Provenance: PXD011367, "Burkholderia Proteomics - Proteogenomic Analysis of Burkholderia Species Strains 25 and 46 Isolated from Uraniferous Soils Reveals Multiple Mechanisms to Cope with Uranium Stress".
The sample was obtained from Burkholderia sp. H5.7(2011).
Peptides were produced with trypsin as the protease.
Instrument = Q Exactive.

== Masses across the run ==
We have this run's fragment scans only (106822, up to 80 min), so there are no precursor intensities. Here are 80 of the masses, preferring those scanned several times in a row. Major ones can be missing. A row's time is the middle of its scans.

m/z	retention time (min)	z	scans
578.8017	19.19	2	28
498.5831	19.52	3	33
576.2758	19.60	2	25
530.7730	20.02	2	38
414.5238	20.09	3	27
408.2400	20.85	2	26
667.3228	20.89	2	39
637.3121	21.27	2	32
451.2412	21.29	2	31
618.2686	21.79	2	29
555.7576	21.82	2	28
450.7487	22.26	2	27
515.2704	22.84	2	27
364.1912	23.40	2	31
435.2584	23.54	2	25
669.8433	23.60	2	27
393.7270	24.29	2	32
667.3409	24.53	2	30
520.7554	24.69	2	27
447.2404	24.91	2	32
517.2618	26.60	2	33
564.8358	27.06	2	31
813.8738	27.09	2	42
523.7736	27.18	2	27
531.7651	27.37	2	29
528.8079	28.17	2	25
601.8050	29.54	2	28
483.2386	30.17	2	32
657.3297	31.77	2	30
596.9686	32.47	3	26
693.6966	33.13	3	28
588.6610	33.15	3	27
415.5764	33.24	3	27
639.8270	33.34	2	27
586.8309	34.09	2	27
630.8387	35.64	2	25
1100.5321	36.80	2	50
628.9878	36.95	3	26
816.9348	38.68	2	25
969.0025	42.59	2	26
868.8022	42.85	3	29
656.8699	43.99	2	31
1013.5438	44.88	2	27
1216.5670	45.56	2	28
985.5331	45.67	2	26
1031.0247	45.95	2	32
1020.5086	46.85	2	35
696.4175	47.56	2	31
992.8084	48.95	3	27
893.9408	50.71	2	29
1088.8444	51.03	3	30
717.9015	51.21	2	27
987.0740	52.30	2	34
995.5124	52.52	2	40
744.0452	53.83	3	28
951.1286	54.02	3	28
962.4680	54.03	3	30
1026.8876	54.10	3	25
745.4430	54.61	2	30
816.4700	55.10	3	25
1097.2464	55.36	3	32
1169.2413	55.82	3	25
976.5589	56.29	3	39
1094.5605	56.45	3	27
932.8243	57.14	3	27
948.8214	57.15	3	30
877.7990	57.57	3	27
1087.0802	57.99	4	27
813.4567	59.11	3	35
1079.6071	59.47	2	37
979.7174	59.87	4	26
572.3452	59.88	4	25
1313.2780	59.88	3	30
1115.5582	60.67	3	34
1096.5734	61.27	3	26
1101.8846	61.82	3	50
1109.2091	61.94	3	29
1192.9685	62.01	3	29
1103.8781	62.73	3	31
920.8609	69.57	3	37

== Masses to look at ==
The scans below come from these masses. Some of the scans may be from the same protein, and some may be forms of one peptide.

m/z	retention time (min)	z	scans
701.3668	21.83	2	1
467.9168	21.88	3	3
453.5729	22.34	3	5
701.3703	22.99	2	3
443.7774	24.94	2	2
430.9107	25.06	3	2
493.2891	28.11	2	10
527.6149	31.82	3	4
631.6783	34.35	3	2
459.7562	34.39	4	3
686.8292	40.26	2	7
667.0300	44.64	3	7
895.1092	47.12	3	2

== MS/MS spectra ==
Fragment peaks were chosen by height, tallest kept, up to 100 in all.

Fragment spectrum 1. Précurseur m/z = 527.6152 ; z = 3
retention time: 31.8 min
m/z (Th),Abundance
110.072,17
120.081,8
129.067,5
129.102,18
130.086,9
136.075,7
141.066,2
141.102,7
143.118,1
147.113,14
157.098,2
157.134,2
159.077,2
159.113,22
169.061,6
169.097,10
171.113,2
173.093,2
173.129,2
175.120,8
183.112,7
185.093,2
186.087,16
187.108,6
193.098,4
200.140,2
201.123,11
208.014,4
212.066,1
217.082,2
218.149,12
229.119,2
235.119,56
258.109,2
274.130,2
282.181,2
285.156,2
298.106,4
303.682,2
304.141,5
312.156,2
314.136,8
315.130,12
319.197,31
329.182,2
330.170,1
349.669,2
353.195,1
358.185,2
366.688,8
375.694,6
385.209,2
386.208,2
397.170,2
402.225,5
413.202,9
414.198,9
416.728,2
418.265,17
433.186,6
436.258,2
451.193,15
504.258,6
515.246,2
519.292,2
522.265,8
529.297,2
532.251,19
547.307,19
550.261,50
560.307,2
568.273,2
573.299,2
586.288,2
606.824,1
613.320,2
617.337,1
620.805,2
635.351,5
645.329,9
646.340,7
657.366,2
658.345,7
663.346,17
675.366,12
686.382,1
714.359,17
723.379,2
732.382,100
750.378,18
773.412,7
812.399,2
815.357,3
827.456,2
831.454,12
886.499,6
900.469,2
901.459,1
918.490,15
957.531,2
Likeliest peptide: HPSEVLSVGQEVTAK
How sure: 0.99
From: 30S ribosomal protein S1 (C5615_20705, A0A2S8IN63, Burkholderia cepacia)
Fragment annotation: y(1) at 147.11; y(2) at 218.15; y(3) at 319.20; y(4) at 418.27; y(5) at 547.31; y(6) at 675.37; y(7) at 732.38; y(8) at 831.45; y(9) at 918.49; b(2) at 235.12; b(4) at 451.19; b(5) at 550.26; b(6) at 663.35; b(7) at 750.38; b(7)^2 at 375.69; y(1)-H2O at 129.10; y(1)-NH3 at 130.09; y(2)-H2O at 200.14; y(2)-NH3 at 201.12; y(5)-H2O at 529.30; y(6)-NH3 at 658.35; y(6)-H2O^2 at 329.18; y(7)-NH3^2 at 358.19; y(9)-H2O at 900.47; y(9)-NH3 at 901.46; b(3)-H2O at 304.14; b(4)-H2O at 433.19; b(5)-H2O at 532.25; b(6)-H2O at 645.33; b(7)-H2O^2 at 366.69; a(5) at 522.27; a(6) at 635.35; internal VG at 157.10; internal SV-CO at 159.11; internal SV-H2O at 169.10; internal TA at 173.09; internal PS at 185.09; internal GQ at 186.09; internal SV at 187.11; internal SE at 217.08; internal EV at 229.12; internal QE at 258.11; internal VGQ at 285.16; internal PSE at 314.14; internal GQE at 315.13; internal PSEV at 413.20; internal VGQE at 414.20; internal PSEVLS at 613.32; imm H at 110.07

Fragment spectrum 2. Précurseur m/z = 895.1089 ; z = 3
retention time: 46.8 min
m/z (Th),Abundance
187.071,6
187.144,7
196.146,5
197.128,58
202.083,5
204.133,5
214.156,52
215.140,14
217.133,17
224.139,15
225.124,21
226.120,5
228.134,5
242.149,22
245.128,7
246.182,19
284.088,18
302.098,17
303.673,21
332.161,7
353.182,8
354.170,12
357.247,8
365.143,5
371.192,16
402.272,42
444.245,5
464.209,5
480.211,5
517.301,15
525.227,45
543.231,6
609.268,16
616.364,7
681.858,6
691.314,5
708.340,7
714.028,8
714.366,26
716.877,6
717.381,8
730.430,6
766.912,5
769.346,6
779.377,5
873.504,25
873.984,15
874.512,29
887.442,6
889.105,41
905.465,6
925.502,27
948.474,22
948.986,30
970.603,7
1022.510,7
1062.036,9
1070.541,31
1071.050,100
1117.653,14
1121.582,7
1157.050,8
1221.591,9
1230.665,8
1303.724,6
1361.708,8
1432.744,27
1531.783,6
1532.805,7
Likeliest peptide: QLEGDPFSN[+0.9840]YVAMNDKGSIVDGVVK
How sure: 0.65
Also possible: QLEGDPFSNYVAMNDKGSIVDGVVK at M+1 (prob. 0.15)
Either deamidation, or the instrument picked a heavier isotope.
From: 30S ribosomal protein S1 (C5615_20705, A0A2S8IN63, Burkholderia cepacia), if the peptide is right
Fragment annotation, taking the likeliest candidate: y(2) at 246.18; y(4) at 402.27; y(5) at 517.30; y(6) at 616.36; y(9) at 873.50; y(12) at 1230.67; y(13) at 1361.71; y(14) at 1432.74; y(14)^2 at 716.88; y(17)^2 at 905.47; y(18)^2 at 948.99; y(19)^2 at 1022.51; y(20)^2 at 1071.05; y(22)^2 at 1157.05; y(23)^2 at 1221.59; b(2) at 242.15; b(3) at 371.19; b(5) at 543.23; y(20)-H2O^2 at 1062.04; b(2)-H2O at 224.14; b(2)-NH3 at 225.12; b(3)-H2O at 353.18; b(3)-NH3 at 354.17; b(5)-H2O at 525.23; b(7)-H2O at 769.35; a(2) at 214.16; precursor-H2O^3 at 889.11; internal EG at 187.07; internal PF-CO at 217.13; internal PF at 245.13; internal EGD-H2O at 284.09; internal EGD at 302.10; internal PFS at 332.16; y(14)^2 M+1 at 717.38

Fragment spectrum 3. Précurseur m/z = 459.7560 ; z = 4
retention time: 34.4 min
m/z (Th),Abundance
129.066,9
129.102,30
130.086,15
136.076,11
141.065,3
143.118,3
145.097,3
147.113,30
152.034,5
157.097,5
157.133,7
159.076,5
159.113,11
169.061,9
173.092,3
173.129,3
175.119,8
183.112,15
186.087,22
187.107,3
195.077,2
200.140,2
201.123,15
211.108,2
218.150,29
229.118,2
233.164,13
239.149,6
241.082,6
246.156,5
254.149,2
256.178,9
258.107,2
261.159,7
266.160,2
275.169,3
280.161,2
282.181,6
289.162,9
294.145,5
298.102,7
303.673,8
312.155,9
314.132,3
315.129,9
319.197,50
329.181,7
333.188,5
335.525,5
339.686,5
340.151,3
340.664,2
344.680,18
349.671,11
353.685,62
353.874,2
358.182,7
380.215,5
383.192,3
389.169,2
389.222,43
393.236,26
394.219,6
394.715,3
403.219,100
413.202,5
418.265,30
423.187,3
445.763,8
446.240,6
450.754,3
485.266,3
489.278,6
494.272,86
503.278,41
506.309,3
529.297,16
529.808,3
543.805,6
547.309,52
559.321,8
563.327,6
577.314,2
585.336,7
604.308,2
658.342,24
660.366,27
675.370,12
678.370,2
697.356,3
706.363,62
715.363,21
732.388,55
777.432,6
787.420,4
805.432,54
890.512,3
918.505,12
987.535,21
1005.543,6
Compared with scan 1, the neutral mass is about 255.17 Da heavier. Recurring here: scan 1's y(1), y(2), y(3), y(4), y(5), y(6) and y(7). Shifted by that mass, divided by the ion's charge: that scan's b(4) to 706.36 (b(6) here), b(5) to 805.43 (b(7) here), b(7) to 1005.54 (b(9) here), b(7)^2 to 503.28 (b(9)^2 here).
Likeliest peptide: VRHPSEVLSVGQEVTAK
How sure: 0.99
From: 30S ribosomal protein S1 (C5615_20705, A0A2S8IN63, Burkholderia cepacia)
Fragment annotation: y(1) at 147.11; y(2) at 218.15; y(3) at 319.20; y(4) at 418.27; y(5) at 547.31; y(6) at 675.37; y(7) at 732.39; b(2) at 256.18; b(3) at 393.24; b(5)^2 at 289.16; b(6) at 706.36; b(6)^2 at 353.69; b(7) at 805.43; b(7)^2 at 403.22; b(9) at 1005.54; b(9)^2 at 503.28; y(1)-H2O at 129.10; y(1)-NH3 at 130.09; y(2)-H2O at 200.14; y(2)-NH3 at 201.12; y(5)-H2O at 529.30; y(6)-NH3 at 658.34; y(6)-H2O^2 at 329.18; y(7)-NH3 at 715.36; y(7)-NH3^2 at 358.18; b(2)-NH3 at 239.15; b(5)-H2O^2 at 280.16; b(6)-H2O^2 at 344.68; b(7)-H2O at 787.42; b(7)-H2O^2 at 394.22; b(8)-H2O^2 at 450.75; b(9)-H2O at 987.54; b(9)-H2O^2 at 494.27; b(10)-H2O^2 at 543.81; a(6) at 678.37; a(7) at 777.43; precursor^2 at 918.51; internal TA-CO at 145.10; internal VG at 157.10; internal SV-CO at 159.11; internal TA at 173.09; internal GQ at 186.09; internal SV at 187.11; internal EV-H2O at 211.11; internal EV at 229.12; internal QE at 258.11; internal PSE at 314.13; internal GQE at 315.13; internal PSEV at 413.20

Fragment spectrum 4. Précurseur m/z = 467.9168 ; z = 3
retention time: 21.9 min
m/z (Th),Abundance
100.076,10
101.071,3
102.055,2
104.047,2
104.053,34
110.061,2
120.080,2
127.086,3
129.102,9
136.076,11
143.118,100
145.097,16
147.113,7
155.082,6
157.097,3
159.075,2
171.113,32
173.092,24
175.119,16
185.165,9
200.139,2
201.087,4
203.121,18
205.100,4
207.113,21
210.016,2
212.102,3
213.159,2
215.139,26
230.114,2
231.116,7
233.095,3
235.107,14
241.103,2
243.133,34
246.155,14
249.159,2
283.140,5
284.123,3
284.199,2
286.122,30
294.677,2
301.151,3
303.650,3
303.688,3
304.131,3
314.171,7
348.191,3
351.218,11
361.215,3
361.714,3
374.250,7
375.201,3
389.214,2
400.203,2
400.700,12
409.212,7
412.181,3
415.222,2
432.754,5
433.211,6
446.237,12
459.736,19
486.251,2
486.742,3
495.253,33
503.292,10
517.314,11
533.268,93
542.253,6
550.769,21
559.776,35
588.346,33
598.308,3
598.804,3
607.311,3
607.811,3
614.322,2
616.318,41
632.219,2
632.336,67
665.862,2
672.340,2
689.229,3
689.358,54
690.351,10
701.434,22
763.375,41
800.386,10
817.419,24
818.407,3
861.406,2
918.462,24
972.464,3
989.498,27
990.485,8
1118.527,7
Likeliest peptide: AVIEATQGEERAK
How sure: 0.99
From: 30S ribosomal protein S1 (C5615_20705, A0A2S8IN63, Burkholderia cepacia)
Fragment annotation: y(1) at 147.11; y(3) at 374.25; y(4) at 503.29; y(5) at 632.34; y(6) at 689.36; y(7) at 817.42; y(7)^2 at 409.21; y(8) at 918.46; y(8)^2 at 459.74; y(9) at 989.50; y(9)^2 at 495.25; y(10)^2 at 559.78; y(11)^2 at 616.32; b(2) at 171.11; b(3) at 284.20; y(1)-H2O at 129.10; y(2)-H2O at 200.14; y(5)-H2O at 614.32; y(6)-NH3 at 672.34; y(7)-NH3 at 800.39; y(7)-H2O^2 at 400.20; y(7)-NH3^2 at 400.70; y(9)-NH3 at 972.46; y(9)-H2O^2 at 486.25; y(9)-NH3^2 at 486.74; y(10)-H2O^2 at 550.77; y(11)-H2O^2 at 607.31; y(11)-NH3^2 at 607.81; a(2) at 143.12; internal VI-CO at 185.17; internal EA at 201.09; internal TQ-H2O at 212.10; internal VI at 213.16; internal IE-CO at 215.14; internal TQ at 230.11; internal IE at 243.13; internal ATQ-H2O at 283.14; internal ATQ at 301.15; internal IEA at 314.17; internal IEAT at 415.22; imm Q at 101.07; imm E at 102.06
Likely co-fragmented peptide: ATMVSAEAR/2 at m/z 468.23, with b(2) at 173.09; y(1) at 175.12; y(2) at 246.16; b(3) at 304.13; y(3) at 375.20; y(4) at 446.24; y(5) at 533.27; y(7) at 763.38

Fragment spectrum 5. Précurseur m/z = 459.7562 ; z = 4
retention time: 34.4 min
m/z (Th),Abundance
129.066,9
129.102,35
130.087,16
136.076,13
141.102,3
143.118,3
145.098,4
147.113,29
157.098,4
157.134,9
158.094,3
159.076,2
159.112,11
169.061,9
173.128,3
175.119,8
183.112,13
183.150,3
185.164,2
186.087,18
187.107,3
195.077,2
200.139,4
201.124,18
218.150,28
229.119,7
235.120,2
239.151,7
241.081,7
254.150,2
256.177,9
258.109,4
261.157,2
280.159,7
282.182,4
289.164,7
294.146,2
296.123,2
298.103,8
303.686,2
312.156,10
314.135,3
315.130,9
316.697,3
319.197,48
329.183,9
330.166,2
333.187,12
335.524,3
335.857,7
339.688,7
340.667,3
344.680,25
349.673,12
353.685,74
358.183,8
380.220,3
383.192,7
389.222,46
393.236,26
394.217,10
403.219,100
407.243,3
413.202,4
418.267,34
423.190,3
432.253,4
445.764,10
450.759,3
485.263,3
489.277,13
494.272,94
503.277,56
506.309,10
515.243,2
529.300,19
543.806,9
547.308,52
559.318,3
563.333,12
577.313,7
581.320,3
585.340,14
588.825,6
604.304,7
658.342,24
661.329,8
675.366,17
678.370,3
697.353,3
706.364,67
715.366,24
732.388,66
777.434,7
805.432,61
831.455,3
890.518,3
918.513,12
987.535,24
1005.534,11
Same precursor as scan 3 and at about the same time. Recurring here: that scan's b(9)^2, y(1), y(2), y(3), y(4), y(5), y(6) and y(7).
Likeliest peptide: VRHPSEVLSVGQEVTAK
How sure: 0.99
From: 30S ribosomal protein S1 (C5615_20705, A0A2S8IN63, Burkholderia cepacia)
Fragment annotation: y(1) at 147.11; y(2) at 218.15; y(3) at 319.20; y(4) at 418.27; y(5) at 547.31; y(6) at 675.37; y(7) at 732.39; y(8) at 831.46; b(2) at 256.18; b(3) at 393.24; b(5)^2 at 289.16; b(6) at 706.36; b(6)^2 at 353.69; b(7) at 805.43; b(7)^2 at 403.22; b(8) at 918.51; b(9)^2 at 503.28; b(9)^3 at 335.86; b(11)^2 at 581.32; y(1)-H2O at 129.10; y(1)-NH3 at 130.09; y(2)-H2O at 200.14; y(2)-NH3 at 201.12; y(5)-H2O at 529.30; y(6)-NH3 at 658.34; y(6)-H2O^2 at 329.18; y(7)-NH3 at 715.37; y(7)-NH3^2 at 358.18; b(2)-NH3 at 239.15; b(5)-H2O^2 at 280.16; b(6)-H2O^2 at 344.68; b(7)-H2O^2 at 394.22; b(8)-H2O^2 at 450.76; b(9)-H2O at 987.54; b(9)-H2O^2 at 494.27; b(10)-H2O^2 at 543.81; a(6) at 678.37; a(7) at 777.43; a(8) at 890.52; internal VG at 157.10; internal GQ-CO at 158.09; internal SV-CO at 159.11; internal GQ at 186.09; internal SV at 187.11; internal EV at 229.12; internal HP at 235.12; internal QE at 258.11; internal PSE-H2O at 296.12; internal EVT-H2O at 312.16; internal PSE at 314.14; internal GQE at 315.13; internal EVT at 330.17; internal PSEV at 413.20

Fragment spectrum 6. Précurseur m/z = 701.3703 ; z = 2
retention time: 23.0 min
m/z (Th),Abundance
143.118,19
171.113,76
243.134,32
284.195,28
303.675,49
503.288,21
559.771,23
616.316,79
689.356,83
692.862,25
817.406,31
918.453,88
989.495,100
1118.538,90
Same neutral mass as scan 4, in a different charge state. Shared peaks include scan 4's b(3), y(4), y(6), y(7), y(8), y(9), y(10)^2 and y(11)^2.
Likeliest peptide: AVIEATQGEERAK
How sure: 0.99
From: 30S ribosomal protein S1 (C5615_20705, A0A2S8IN63, Burkholderia cepacia)
Fragment annotation: y(4) at 503.29; y(6) at 689.36; y(7) at 817.41; y(8) at 918.45; y(9) at 989.50; y(10) at 1118.54; y(10)^2 at 559.77; y(11)^2 at 616.32; b(2) at 171.11; b(3) at 284.20; a(2) at 143.12; precursor-NH3^2 at 692.86; internal IE at 243.13

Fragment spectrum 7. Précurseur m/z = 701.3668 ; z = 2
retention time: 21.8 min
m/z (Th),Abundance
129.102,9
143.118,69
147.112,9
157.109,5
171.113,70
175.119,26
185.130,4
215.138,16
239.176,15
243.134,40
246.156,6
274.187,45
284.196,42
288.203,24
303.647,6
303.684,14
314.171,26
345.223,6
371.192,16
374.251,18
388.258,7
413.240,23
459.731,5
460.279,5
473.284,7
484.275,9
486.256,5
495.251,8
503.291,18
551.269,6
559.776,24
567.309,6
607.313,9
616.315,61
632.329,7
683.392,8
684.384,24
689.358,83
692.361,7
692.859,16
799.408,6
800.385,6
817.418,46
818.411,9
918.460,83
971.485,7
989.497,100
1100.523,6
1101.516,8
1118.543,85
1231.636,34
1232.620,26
Same precursor as scan 6. Recurring here: scan 6's y(4), y(6), y(7), y(8), y(9), y(10), y(10)^2 and y(11)^2.
Likeliest peptide: AVIEATQGEERAK
How sure: 0.99
From: 30S ribosomal protein S1 (C5615_20705, A0A2S8IN63, Burkholderia cepacia)
Fragment annotation: y(1) at 147.11; y(3) at 374.25; y(4) at 503.29; y(5) at 632.33; y(6) at 689.36; y(7) at 817.42; y(8) at 918.46; y(8)^2 at 459.73; y(9) at 989.50; y(9)^2 at 495.25; y(10) at 1118.54; y(10)^2 at 559.78; y(11) at 1231.64; y(11)^2 at 616.32; b(2) at 171.11; b(3) at 284.20; b(4) at 413.24; b(5) at 484.28; y(1)-H2O at 129.10; y(7)-H2O at 799.41; y(7)-NH3 at 800.39; y(9)-H2O at 971.49; y(9)-H2O^2 at 486.26; y(10)-H2O at 1100.52; y(10)-NH3 at 1101.52; y(10)-NH3^2 at 551.27; y(11)-H2O^2 at 607.31; b(6)-H2O at 567.31; a(2) at 143.12; precursor-H2O^2 at 692.36; precursor-NH3^2 at 692.86; internal IE-CO at 215.14; internal IE at 243.13; internal IEA at 314.17

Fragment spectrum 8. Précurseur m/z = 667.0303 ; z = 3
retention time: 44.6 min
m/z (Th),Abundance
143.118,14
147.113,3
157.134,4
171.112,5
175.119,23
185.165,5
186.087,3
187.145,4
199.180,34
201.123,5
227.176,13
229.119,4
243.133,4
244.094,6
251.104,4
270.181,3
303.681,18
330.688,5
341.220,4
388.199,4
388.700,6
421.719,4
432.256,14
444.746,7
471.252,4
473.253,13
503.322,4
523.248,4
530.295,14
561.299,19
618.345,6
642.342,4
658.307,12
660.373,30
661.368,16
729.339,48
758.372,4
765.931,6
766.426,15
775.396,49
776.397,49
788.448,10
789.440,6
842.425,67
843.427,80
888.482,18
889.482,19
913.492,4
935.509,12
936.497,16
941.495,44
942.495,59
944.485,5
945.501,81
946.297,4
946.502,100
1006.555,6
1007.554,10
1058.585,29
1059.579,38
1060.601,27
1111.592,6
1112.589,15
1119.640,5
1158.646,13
Likeliest peptide: KGDEVEAIVLGIDVEKER
How sure: 0.99
From: 30S ribosomal protein S1 (C5615_20705, A0A2S8IN63, Burkholderia cepacia)
Fragment annotation: y(1) at 175.12; y(3) at 432.26; y(4) at 561.30; y(5) at 660.37; y(5)^2 at 330.69; y(6) at 775.40; y(6)^2 at 388.20; y(7) at 888.48; y(7)^2 at 444.75; y(8) at 945.50; y(8)^2 at 473.25; y(9) at 1058.59; b(6) at 658.31; b(7) at 729.34; b(8) at 842.43; b(8)^2 at 421.72; b(9) at 941.50; b(9)^2 at 471.25; b(11) at 1111.59; y(6)-NH3 at 758.37; internal LG-CO at 143.12; internal LG at 171.11; internal EV-CO at 201.12; internal EV at 229.12; internal VLG at 270.18; y(6) M+1 at 776.40; y(7) M+1 at 889.48; y(9) M+1 at 1059.58

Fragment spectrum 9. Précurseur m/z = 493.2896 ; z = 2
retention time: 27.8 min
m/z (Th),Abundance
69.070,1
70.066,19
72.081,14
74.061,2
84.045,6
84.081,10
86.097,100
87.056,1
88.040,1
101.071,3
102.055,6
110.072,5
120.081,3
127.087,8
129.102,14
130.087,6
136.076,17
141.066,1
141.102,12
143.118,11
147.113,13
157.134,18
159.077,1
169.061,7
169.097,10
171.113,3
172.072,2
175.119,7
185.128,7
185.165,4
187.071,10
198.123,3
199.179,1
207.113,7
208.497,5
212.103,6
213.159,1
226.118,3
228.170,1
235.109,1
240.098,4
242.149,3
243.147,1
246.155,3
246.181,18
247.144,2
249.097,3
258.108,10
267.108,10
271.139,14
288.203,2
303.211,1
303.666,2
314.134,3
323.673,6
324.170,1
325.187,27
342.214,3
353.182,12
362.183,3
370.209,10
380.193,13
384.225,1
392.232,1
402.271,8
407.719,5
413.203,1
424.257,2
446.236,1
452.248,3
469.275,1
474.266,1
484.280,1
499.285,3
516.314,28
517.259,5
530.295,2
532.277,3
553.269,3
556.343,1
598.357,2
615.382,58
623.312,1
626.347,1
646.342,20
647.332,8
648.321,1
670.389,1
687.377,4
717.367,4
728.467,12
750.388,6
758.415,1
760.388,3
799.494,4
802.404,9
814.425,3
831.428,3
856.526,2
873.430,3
Likeliest peptide: EGAIVNGVVK
How sure: 0.99
From: 30S ribosomal protein S1 (C5615_20705, A0A2S8IN63, Burkholderia cepacia)
Fragment annotation: y(1) at 147.11; y(2) at 246.18; y(4) at 402.27; y(5) at 516.31; y(6) at 615.38; y(7) at 728.47; y(9) at 856.53; b(2) at 187.07; b(3) at 258.11; y(1)-H2O at 129.10; y(1)-NH3 at 130.09; y(2)-H2O at 228.17; y(5)-NH3 at 499.29; y(6)-NH3 at 598.36; b(2)-H2O at 169.06; b(3)-H2O at 240.10; b(4)-H2O at 353.18; b(5)-H2O at 452.25; b(7)-H2O at 623.31; a(1) at 102.06; a(2) at 159.08; precursor-H2O^2 at 484.28; internal AI-CO at 157.13; internal NG at 172.07; internal AI at 185.13; internal IV-CO at 185.17; internal IV at 213.16; internal GAI at 242.15; internal VNG at 271.14; internal VNGV at 370.21; internal IVNG at 384.23; imm V at 72.08; imm E-H2O at 84.05; imm K-NH3 at 84.08; imm L/I at 86.10; imm N at 87.06

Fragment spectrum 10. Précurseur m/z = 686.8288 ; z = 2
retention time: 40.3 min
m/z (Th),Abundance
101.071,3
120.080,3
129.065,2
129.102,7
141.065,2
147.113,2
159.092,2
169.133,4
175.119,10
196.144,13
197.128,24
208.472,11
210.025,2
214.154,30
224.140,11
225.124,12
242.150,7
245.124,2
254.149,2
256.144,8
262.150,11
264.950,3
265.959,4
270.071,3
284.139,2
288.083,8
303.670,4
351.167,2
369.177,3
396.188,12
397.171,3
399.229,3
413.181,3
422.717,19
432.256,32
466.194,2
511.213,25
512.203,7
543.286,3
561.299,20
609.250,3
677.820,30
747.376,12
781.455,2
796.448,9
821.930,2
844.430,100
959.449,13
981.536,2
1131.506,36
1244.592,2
Likeliest peptide: QLGDDPWEGISR
How sure: 0.99
From: 30S ribosomal protein S1 (C5615_20705, A0A2S8IN63, Burkholderia cepacia)
Fragment annotation: y(1) at 175.12; y(2) at 262.15; y(4) at 432.26; y(5) at 561.30; y(6) at 747.38; y(7) at 844.43; y(7)^2 at 422.72; y(8) at 959.45; y(10) at 1131.51; y(11) at 1244.59; b(2) at 242.15; y(2)-NH3 at 245.12; y(5)-H2O at 543.29; b(2)-H2O at 224.14; b(2)-NH3 at 225.12; b(4)-H2O at 396.19; b(4)-NH3 at 397.17; b(5)-H2O at 511.21; b(5)-NH3 at 512.20; b(6)-NH3 at 609.25; a(1) at 101.07; a(2) at 214.15; precursor-H2O^2 at 677.82; internal PW-CO at 256.14; internal PW at 284.14; internal GDD at 288.08; internal PWE at 413.18; imm W at 159.09

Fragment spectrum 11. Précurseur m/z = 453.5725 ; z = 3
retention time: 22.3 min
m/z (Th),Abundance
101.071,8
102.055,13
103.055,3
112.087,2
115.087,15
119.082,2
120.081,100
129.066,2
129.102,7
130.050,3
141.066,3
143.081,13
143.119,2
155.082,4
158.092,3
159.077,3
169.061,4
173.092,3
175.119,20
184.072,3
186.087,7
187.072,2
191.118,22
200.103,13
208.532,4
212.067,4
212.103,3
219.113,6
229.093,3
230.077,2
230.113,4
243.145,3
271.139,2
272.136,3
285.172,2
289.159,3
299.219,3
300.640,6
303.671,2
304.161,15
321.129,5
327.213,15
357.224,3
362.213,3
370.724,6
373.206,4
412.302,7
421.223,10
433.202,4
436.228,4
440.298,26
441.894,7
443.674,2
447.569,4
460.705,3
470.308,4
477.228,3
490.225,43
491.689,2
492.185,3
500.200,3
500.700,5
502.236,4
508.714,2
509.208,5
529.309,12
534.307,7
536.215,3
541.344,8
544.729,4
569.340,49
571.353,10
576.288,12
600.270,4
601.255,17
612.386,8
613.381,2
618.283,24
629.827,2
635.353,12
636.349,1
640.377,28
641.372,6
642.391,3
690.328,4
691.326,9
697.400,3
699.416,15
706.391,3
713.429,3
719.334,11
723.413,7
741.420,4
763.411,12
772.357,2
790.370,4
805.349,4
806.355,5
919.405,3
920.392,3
Likeliest peptide: RAVIEATQGEER
How sure: 0.99
From: 30S ribosomal protein S1 (C5615_20705, A0A2S8IN63, Burkholderia cepacia)
Fragment annotation: y(1) at 175.12; y(2) at 304.16; y(3) at 433.20; y(4) at 490.23; y(5) at 618.28; y(6) at 719.33; y(7) at 790.37; y(8) at 919.41; b(3) at 327.21; b(4) at 440.30; b(5) at 569.34; b(5)^2 at 285.17; b(6) at 640.38; b(7) at 741.42; y(1)-NH3 at 158.09; y(5)-H2O at 600.27; y(5)-NH3 at 601.26; y(5)-H2O^2 at 300.64; y(7)-H2O at 772.36; b(7)-H2O at 723.41; b(7)-H2O^2 at 362.21; a(3) at 299.22; a(4) at 412.30; a(5) at 541.34; a(6) at 612.39; a(7) at 713.43; precursor-H2O^3 at 447.57; imm Q at 101.07; imm E at 102.06; imm R-NH3 at 112.09

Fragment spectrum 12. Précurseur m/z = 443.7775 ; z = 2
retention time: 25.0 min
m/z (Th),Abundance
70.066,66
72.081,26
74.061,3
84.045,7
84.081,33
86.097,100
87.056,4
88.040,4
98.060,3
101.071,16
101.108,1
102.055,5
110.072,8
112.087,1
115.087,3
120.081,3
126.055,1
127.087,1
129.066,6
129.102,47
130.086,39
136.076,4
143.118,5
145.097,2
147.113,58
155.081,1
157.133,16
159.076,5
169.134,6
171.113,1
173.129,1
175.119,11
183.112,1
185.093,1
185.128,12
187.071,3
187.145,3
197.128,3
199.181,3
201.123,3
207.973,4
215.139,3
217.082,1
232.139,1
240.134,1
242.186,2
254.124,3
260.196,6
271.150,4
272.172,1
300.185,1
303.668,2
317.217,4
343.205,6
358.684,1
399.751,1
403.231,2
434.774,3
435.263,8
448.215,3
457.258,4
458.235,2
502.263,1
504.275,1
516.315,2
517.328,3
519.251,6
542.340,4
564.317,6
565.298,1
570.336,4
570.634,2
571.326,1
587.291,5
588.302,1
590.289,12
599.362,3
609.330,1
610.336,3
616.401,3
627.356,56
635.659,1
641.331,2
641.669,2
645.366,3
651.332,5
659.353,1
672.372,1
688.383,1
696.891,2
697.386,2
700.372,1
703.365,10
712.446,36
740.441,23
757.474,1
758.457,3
Likeliest peptide: NRVSLGIK
How sure: 0.99
From: 30S ribosomal protein S1 (C5615_20705, A0A2S8IN63, Burkholderia cepacia)
Fragment annotation: y(1) at 147.11; y(2) at 260.20; y(3) at 317.22; y(5) at 517.33; y(6) at 616.40; b(2) at 271.15; b(5) at 570.34; b(6) at 627.36; b(7) at 740.44; y(1)-H2O at 129.10; y(1)-NH3 at 130.09; y(2)-H2O at 242.19; b(2)-NH3 at 254.12; b(6)-NH3 at 610.34; a(1) at 87.06; a(5) at 542.34; a(6) at 599.36; a(7) at 712.45; precursor-H2O^2 at 434.77; precursor-NH3^2 at 435.26; internal LG-CO at 143.12; internal LG at 171.11; internal SL-CO at 173.13; internal SL-H2O at 183.11; internal SL at 201.12; internal RVS at 343.21; imm V at 72.08; imm K-NH3 at 84.08; imm L/I at 86.10; imm K at 101.11; imm R-NH3 at 112.09

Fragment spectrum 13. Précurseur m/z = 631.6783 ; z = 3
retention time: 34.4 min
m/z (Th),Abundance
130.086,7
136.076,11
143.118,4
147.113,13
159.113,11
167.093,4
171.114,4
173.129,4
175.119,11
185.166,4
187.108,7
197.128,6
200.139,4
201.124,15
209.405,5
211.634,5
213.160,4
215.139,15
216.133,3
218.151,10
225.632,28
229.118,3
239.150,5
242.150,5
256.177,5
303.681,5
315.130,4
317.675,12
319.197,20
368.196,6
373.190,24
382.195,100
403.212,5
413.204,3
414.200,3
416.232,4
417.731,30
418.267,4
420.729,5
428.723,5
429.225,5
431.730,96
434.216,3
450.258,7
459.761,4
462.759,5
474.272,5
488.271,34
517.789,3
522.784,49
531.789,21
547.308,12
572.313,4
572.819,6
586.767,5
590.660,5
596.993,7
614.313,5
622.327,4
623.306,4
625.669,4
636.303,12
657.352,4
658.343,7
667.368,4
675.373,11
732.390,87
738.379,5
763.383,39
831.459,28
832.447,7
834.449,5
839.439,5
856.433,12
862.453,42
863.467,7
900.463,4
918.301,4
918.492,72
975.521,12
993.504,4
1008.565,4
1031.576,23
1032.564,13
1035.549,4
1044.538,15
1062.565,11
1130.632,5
Compared with scan 5, the neutral mass is about 57.02 Da heavier. Recurring here: scan 5's b(2), y(1), y(2), y(3), y(4), y(6), y(7) and y(8). Moved by the same mass, divided by the ion's charge: scan 5's b(3) to 450.26, b(5)^2 to 317.68, b(6) to 763.38, b(6)^2 to 382.20, b(7) to 862.45.
Likeliest peptide: VRH[+57.0215]PSEVLSVGQEVTAK
How sure: 0.85
From: 30S ribosomal protein S1 (C5615_20705, A0A2S8IN63, Burkholderia cepacia)
Fragment annotation: y(1) at 147.11; y(2) at 218.15; y(3) at 319.20; y(4) at 418.27; y(6) at 675.37; y(7) at 732.39; y(8) at 831.46; y(8)^2 at 416.23; y(9) at 918.49; y(10) at 1031.58; y(11) at 1130.63; b(2) at 256.18; b(3) at 450.26; b(3)^2 at 225.63; b(4) at 547.31; b(5)^2 at 317.68; b(6) at 763.38; b(6)^2 at 382.20; b(7) at 862.45; b(7)^2 at 431.73; b(8) at 975.52; b(8)^2 at 488.27; b(9) at 1062.57; b(9)^2 at 531.79; b(13)^2 at 738.38; y(1)-NH3 at 130.09; y(2)-H2O at 200.14; y(2)-NH3 at 201.12; y(6)-H2O at 657.35; y(6)-NH3 at 658.34; b(2)-NH3 at 239.15; b(6)-H2O^2 at 373.19; b(9)-H2O^2 at 522.78; b(10)-H2O^2 at 572.31; b(10)-NH3^2 at 572.82; precursor-H2O^3 at 625.67; internal SV-CO at 159.11; internal VL-CO at 185.17; internal SV at 187.11; internal VL at 213.16; internal EV at 229.12; internal GQE at 315.13; internal PSEV at 413.20; internal VGQE at 414.20

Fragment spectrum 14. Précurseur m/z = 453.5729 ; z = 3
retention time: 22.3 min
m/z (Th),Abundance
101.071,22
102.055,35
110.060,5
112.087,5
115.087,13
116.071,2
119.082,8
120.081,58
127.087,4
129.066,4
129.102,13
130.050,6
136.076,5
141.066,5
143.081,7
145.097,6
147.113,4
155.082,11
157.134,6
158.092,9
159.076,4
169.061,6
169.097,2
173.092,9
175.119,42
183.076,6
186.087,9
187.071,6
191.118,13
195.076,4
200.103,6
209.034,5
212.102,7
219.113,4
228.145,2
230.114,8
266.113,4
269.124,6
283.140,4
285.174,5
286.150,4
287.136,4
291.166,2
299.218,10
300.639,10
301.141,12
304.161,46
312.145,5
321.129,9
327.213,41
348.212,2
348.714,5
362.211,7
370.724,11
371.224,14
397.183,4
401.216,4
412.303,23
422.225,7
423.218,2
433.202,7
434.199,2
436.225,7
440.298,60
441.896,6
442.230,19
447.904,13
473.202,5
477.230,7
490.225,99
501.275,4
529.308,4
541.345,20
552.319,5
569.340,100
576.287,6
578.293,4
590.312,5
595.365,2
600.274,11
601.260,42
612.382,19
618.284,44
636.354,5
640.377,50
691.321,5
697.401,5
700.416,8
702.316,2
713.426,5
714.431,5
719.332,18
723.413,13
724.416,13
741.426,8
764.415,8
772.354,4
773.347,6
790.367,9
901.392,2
The same precursor as scan 11 and at about the same time. Recurring here: scan 11's b(7), y(1), y(2), y(3), y(4), y(5), y(6) and y(7).
Likeliest peptide: RAVIEATQGEER
How sure: 0.99
From: 30S ribosomal protein S1 (C5615_20705, A0A2S8IN63, Burkholderia cepacia)
Fragment annotation: y(1) at 175.12; y(2) at 304.16; y(3) at 433.20; y(4) at 490.23; y(5) at 618.28; y(6) at 719.33; y(7) at 790.37; b(2) at 228.15; b(3) at 327.21; b(4) at 440.30; b(5) at 569.34; b(5)^2 at 285.17; b(6) at 640.38; b(7) at 741.43; y(1)-NH3 at 158.09; y(2)-H2O at 286.15; y(2)-NH3 at 287.14; y(4)-NH3 at 473.20; y(5)-H2O at 600.27; y(5)-NH3 at 601.26; y(5)-H2O^2 at 300.64; y(7)-H2O at 772.35; y(7)-NH3 at 773.35; b(5)-NH3 at 552.32; b(7)-H2O at 723.41; b(7)-H2O^2 at 362.21; a(3) at 299.22; a(4) at 412.30; a(5) at 541.35; a(6) at 612.38; a(7) at 713.43; internal AT-CO at 145.10; internal AT-H2O at 155.08; internal GE-CO at 159.08; internal GE-H2O at 169.06; internal AT at 173.09; internal QG at 186.09; internal GE at 187.07; internal TQ-H2O at 212.10; internal TQ at 230.11; imm Q at 101.07; imm E at 102.06; imm R-NH3 at 112.09

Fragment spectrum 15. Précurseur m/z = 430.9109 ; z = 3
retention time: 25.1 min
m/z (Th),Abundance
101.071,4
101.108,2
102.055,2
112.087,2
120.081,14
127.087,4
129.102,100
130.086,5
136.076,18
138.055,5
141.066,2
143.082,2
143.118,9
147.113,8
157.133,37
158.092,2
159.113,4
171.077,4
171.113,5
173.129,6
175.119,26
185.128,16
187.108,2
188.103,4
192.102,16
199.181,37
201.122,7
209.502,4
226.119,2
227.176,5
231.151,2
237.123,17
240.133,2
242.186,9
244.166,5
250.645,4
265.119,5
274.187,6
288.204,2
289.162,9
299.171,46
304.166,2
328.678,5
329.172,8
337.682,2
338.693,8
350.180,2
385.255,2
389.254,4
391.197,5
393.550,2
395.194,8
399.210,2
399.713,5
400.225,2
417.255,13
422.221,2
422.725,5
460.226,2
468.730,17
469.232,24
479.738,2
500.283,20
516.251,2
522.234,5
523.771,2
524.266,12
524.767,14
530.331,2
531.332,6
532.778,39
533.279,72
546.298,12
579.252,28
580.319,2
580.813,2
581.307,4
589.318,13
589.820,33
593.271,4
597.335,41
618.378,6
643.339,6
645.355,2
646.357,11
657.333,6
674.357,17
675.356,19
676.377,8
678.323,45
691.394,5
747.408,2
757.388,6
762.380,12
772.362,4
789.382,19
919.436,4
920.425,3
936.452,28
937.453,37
Likeliest peptide: ILKFDQEKNR
How sure: 0.99
From: 30S ribosomal protein S1 (C5615_20705, A0A2S8IN63, Burkholderia cepacia)
Fragment annotation: y(1) at 175.12; y(2) at 289.16; y(3) at 417.26; y(4) at 546.30; y(5) at 674.36; y(5)^2 at 337.68; y(6) at 789.38; y(6)^2 at 395.19; y(7) at 936.45; y(7)^2 at 468.73; y(8)^2 at 532.78; y(9)^2 at 589.32; b(2) at 227.18; y(1)-NH3 at 158.09; y(3)-NH3 at 400.23; y(5)-NH3 at 657.33; y(5)-H2O^2 at 328.68; y(5)-NH3^2 at 329.17; y(6)-NH3 at 772.36; y(8)-H2O^2 at 523.77; y(8)-NH3^2 at 524.27; y(9)-H2O^2 at 580.32; a(2) at 199.18; internal LKF at 389.25; internal KFD at 391.20; imm Q at 101.07; imm K at 101.11; imm E at 102.06; imm R-NH3 at 112.09; imm F at 120.08; y(8)-NH3^2 M+1 at 524.77

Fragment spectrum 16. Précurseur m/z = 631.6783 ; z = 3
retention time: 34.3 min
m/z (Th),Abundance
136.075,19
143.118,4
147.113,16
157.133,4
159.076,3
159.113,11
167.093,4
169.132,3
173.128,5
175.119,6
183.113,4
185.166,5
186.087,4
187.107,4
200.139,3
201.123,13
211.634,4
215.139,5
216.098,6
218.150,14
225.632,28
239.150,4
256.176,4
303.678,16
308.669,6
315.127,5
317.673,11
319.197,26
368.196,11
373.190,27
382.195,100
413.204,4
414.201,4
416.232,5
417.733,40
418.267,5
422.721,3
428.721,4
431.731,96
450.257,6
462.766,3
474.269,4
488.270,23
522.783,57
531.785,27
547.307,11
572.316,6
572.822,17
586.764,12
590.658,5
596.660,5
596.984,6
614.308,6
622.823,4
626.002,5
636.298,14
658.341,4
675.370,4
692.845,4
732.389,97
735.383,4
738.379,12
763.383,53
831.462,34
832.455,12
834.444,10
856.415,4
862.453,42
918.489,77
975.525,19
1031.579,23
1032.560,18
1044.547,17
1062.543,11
Same precursor as scan 13 and at about the same time. Shared peaks include scan 13's y(3), y(4), y(6), y(7), y(8), y(8)^2, y(9) and y(10).
Likeliest peptide: VRH[+57.0215]PSEVLSVGQEVTAK
How sure: 0.85
From: 30S ribosomal protein S1 (C5615_20705, A0A2S8IN63, Burkholderia cepacia)
Fragment annotation: y(1) at 147.11; y(2) at 218.15; y(3) at 319.20; y(4) at 418.27; y(6) at 675.37; y(7) at 732.39; y(8) at 831.46; y(8)^2 at 416.23; y(9) at 918.49; y(10) at 1031.58; b(2) at 256.18; b(3) at 450.26; b(3)^2 at 225.63; b(4) at 547.31; b(5)^2 at 317.67; b(6) at 763.38; b(6)^2 at 382.20; b(7) at 862.45; b(7)^2 at 431.73; b(8) at 975.53; b(8)^2 at 488.27; b(9)^2 at 531.79; b(13)^2 at 738.38; y(2)-H2O at 200.14; y(2)-NH3 at 201.12; y(6)-NH3 at 658.34; b(2)-NH3 at 239.15; b(5)-H2O^2 at 308.67; b(6)-H2O^2 at 373.19; b(7)-H2O^2 at 422.72; b(9)-H2O at 1044.55; b(9)-H2O^2 at 522.78; b(10)-H2O^2 at 572.32; precursor-NH3^3 at 626.00; internal SV-CO at 159.11; internal GQ at 186.09; internal SV at 187.11; internal GQE at 315.13; internal PSEV at 413.20

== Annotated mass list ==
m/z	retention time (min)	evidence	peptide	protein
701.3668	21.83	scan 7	AVIEATQGEERAK	30S ribosomal protein S1 (A0A2S8IN63)
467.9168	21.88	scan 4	AVIEATQGEERAK	30S ribosomal protein S1 (A0A2S8IN63)
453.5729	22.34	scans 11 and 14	RAVIEATQGEER	30S ribosomal protein S1 (A0A2S8IN63)
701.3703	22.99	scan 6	AVIEATQGEERAK	30S ribosomal protein S1 (A0A2S8IN63)
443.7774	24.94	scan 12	NRVSLGIK	30S ribosomal protein S1 (A0A2S8IN63)
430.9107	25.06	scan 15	ILKFDQEKNR	30S ribosomal protein S1 (A0A2S8IN63)
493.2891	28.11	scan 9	EGAIVNGVVK	30S ribosomal protein S1 (A0A2S8IN63)
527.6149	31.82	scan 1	HPSEVLSVGQEVTAK	30S ribosomal protein S1 (A0A2S8IN63)
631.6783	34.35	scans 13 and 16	VRH[+57.0215]PSEVLSVGQEVTAK	30S ribosomal protein S1 (A0A2S8IN63)
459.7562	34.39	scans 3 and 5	VRHPSEVLSVGQEVTAK	30S ribosomal protein S1 (A0A2S8IN63)
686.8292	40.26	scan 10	QLGDDPWEGISR	30S ribosomal protein S1 (A0A2S8IN63)
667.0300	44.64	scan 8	KGDEVEAIVLGIDVEKER	30S ribosomal protein S1 (A0A2S8IN63)
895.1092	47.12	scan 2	QLEGDPFSN[+0.9840]YVAMNDKGSIVDGVVK (uncertain)	30S ribosomal protein S1 (A0A2S8IN63), if the peptide is right

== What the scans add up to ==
- Scans 1, 3, 4, 5, 6, 7, 8, 9, 10, 11, 12, 13, 14, 15 and 16: 9 peptides of 30S ribosomal protein S1 (C5615_20705, A0A2S8IN63, Burkholderia cepacia). These scans cover residues 180-193, 200-209, 237-281 and 420-437 of its 570 residues. Scan 2 may belong here too.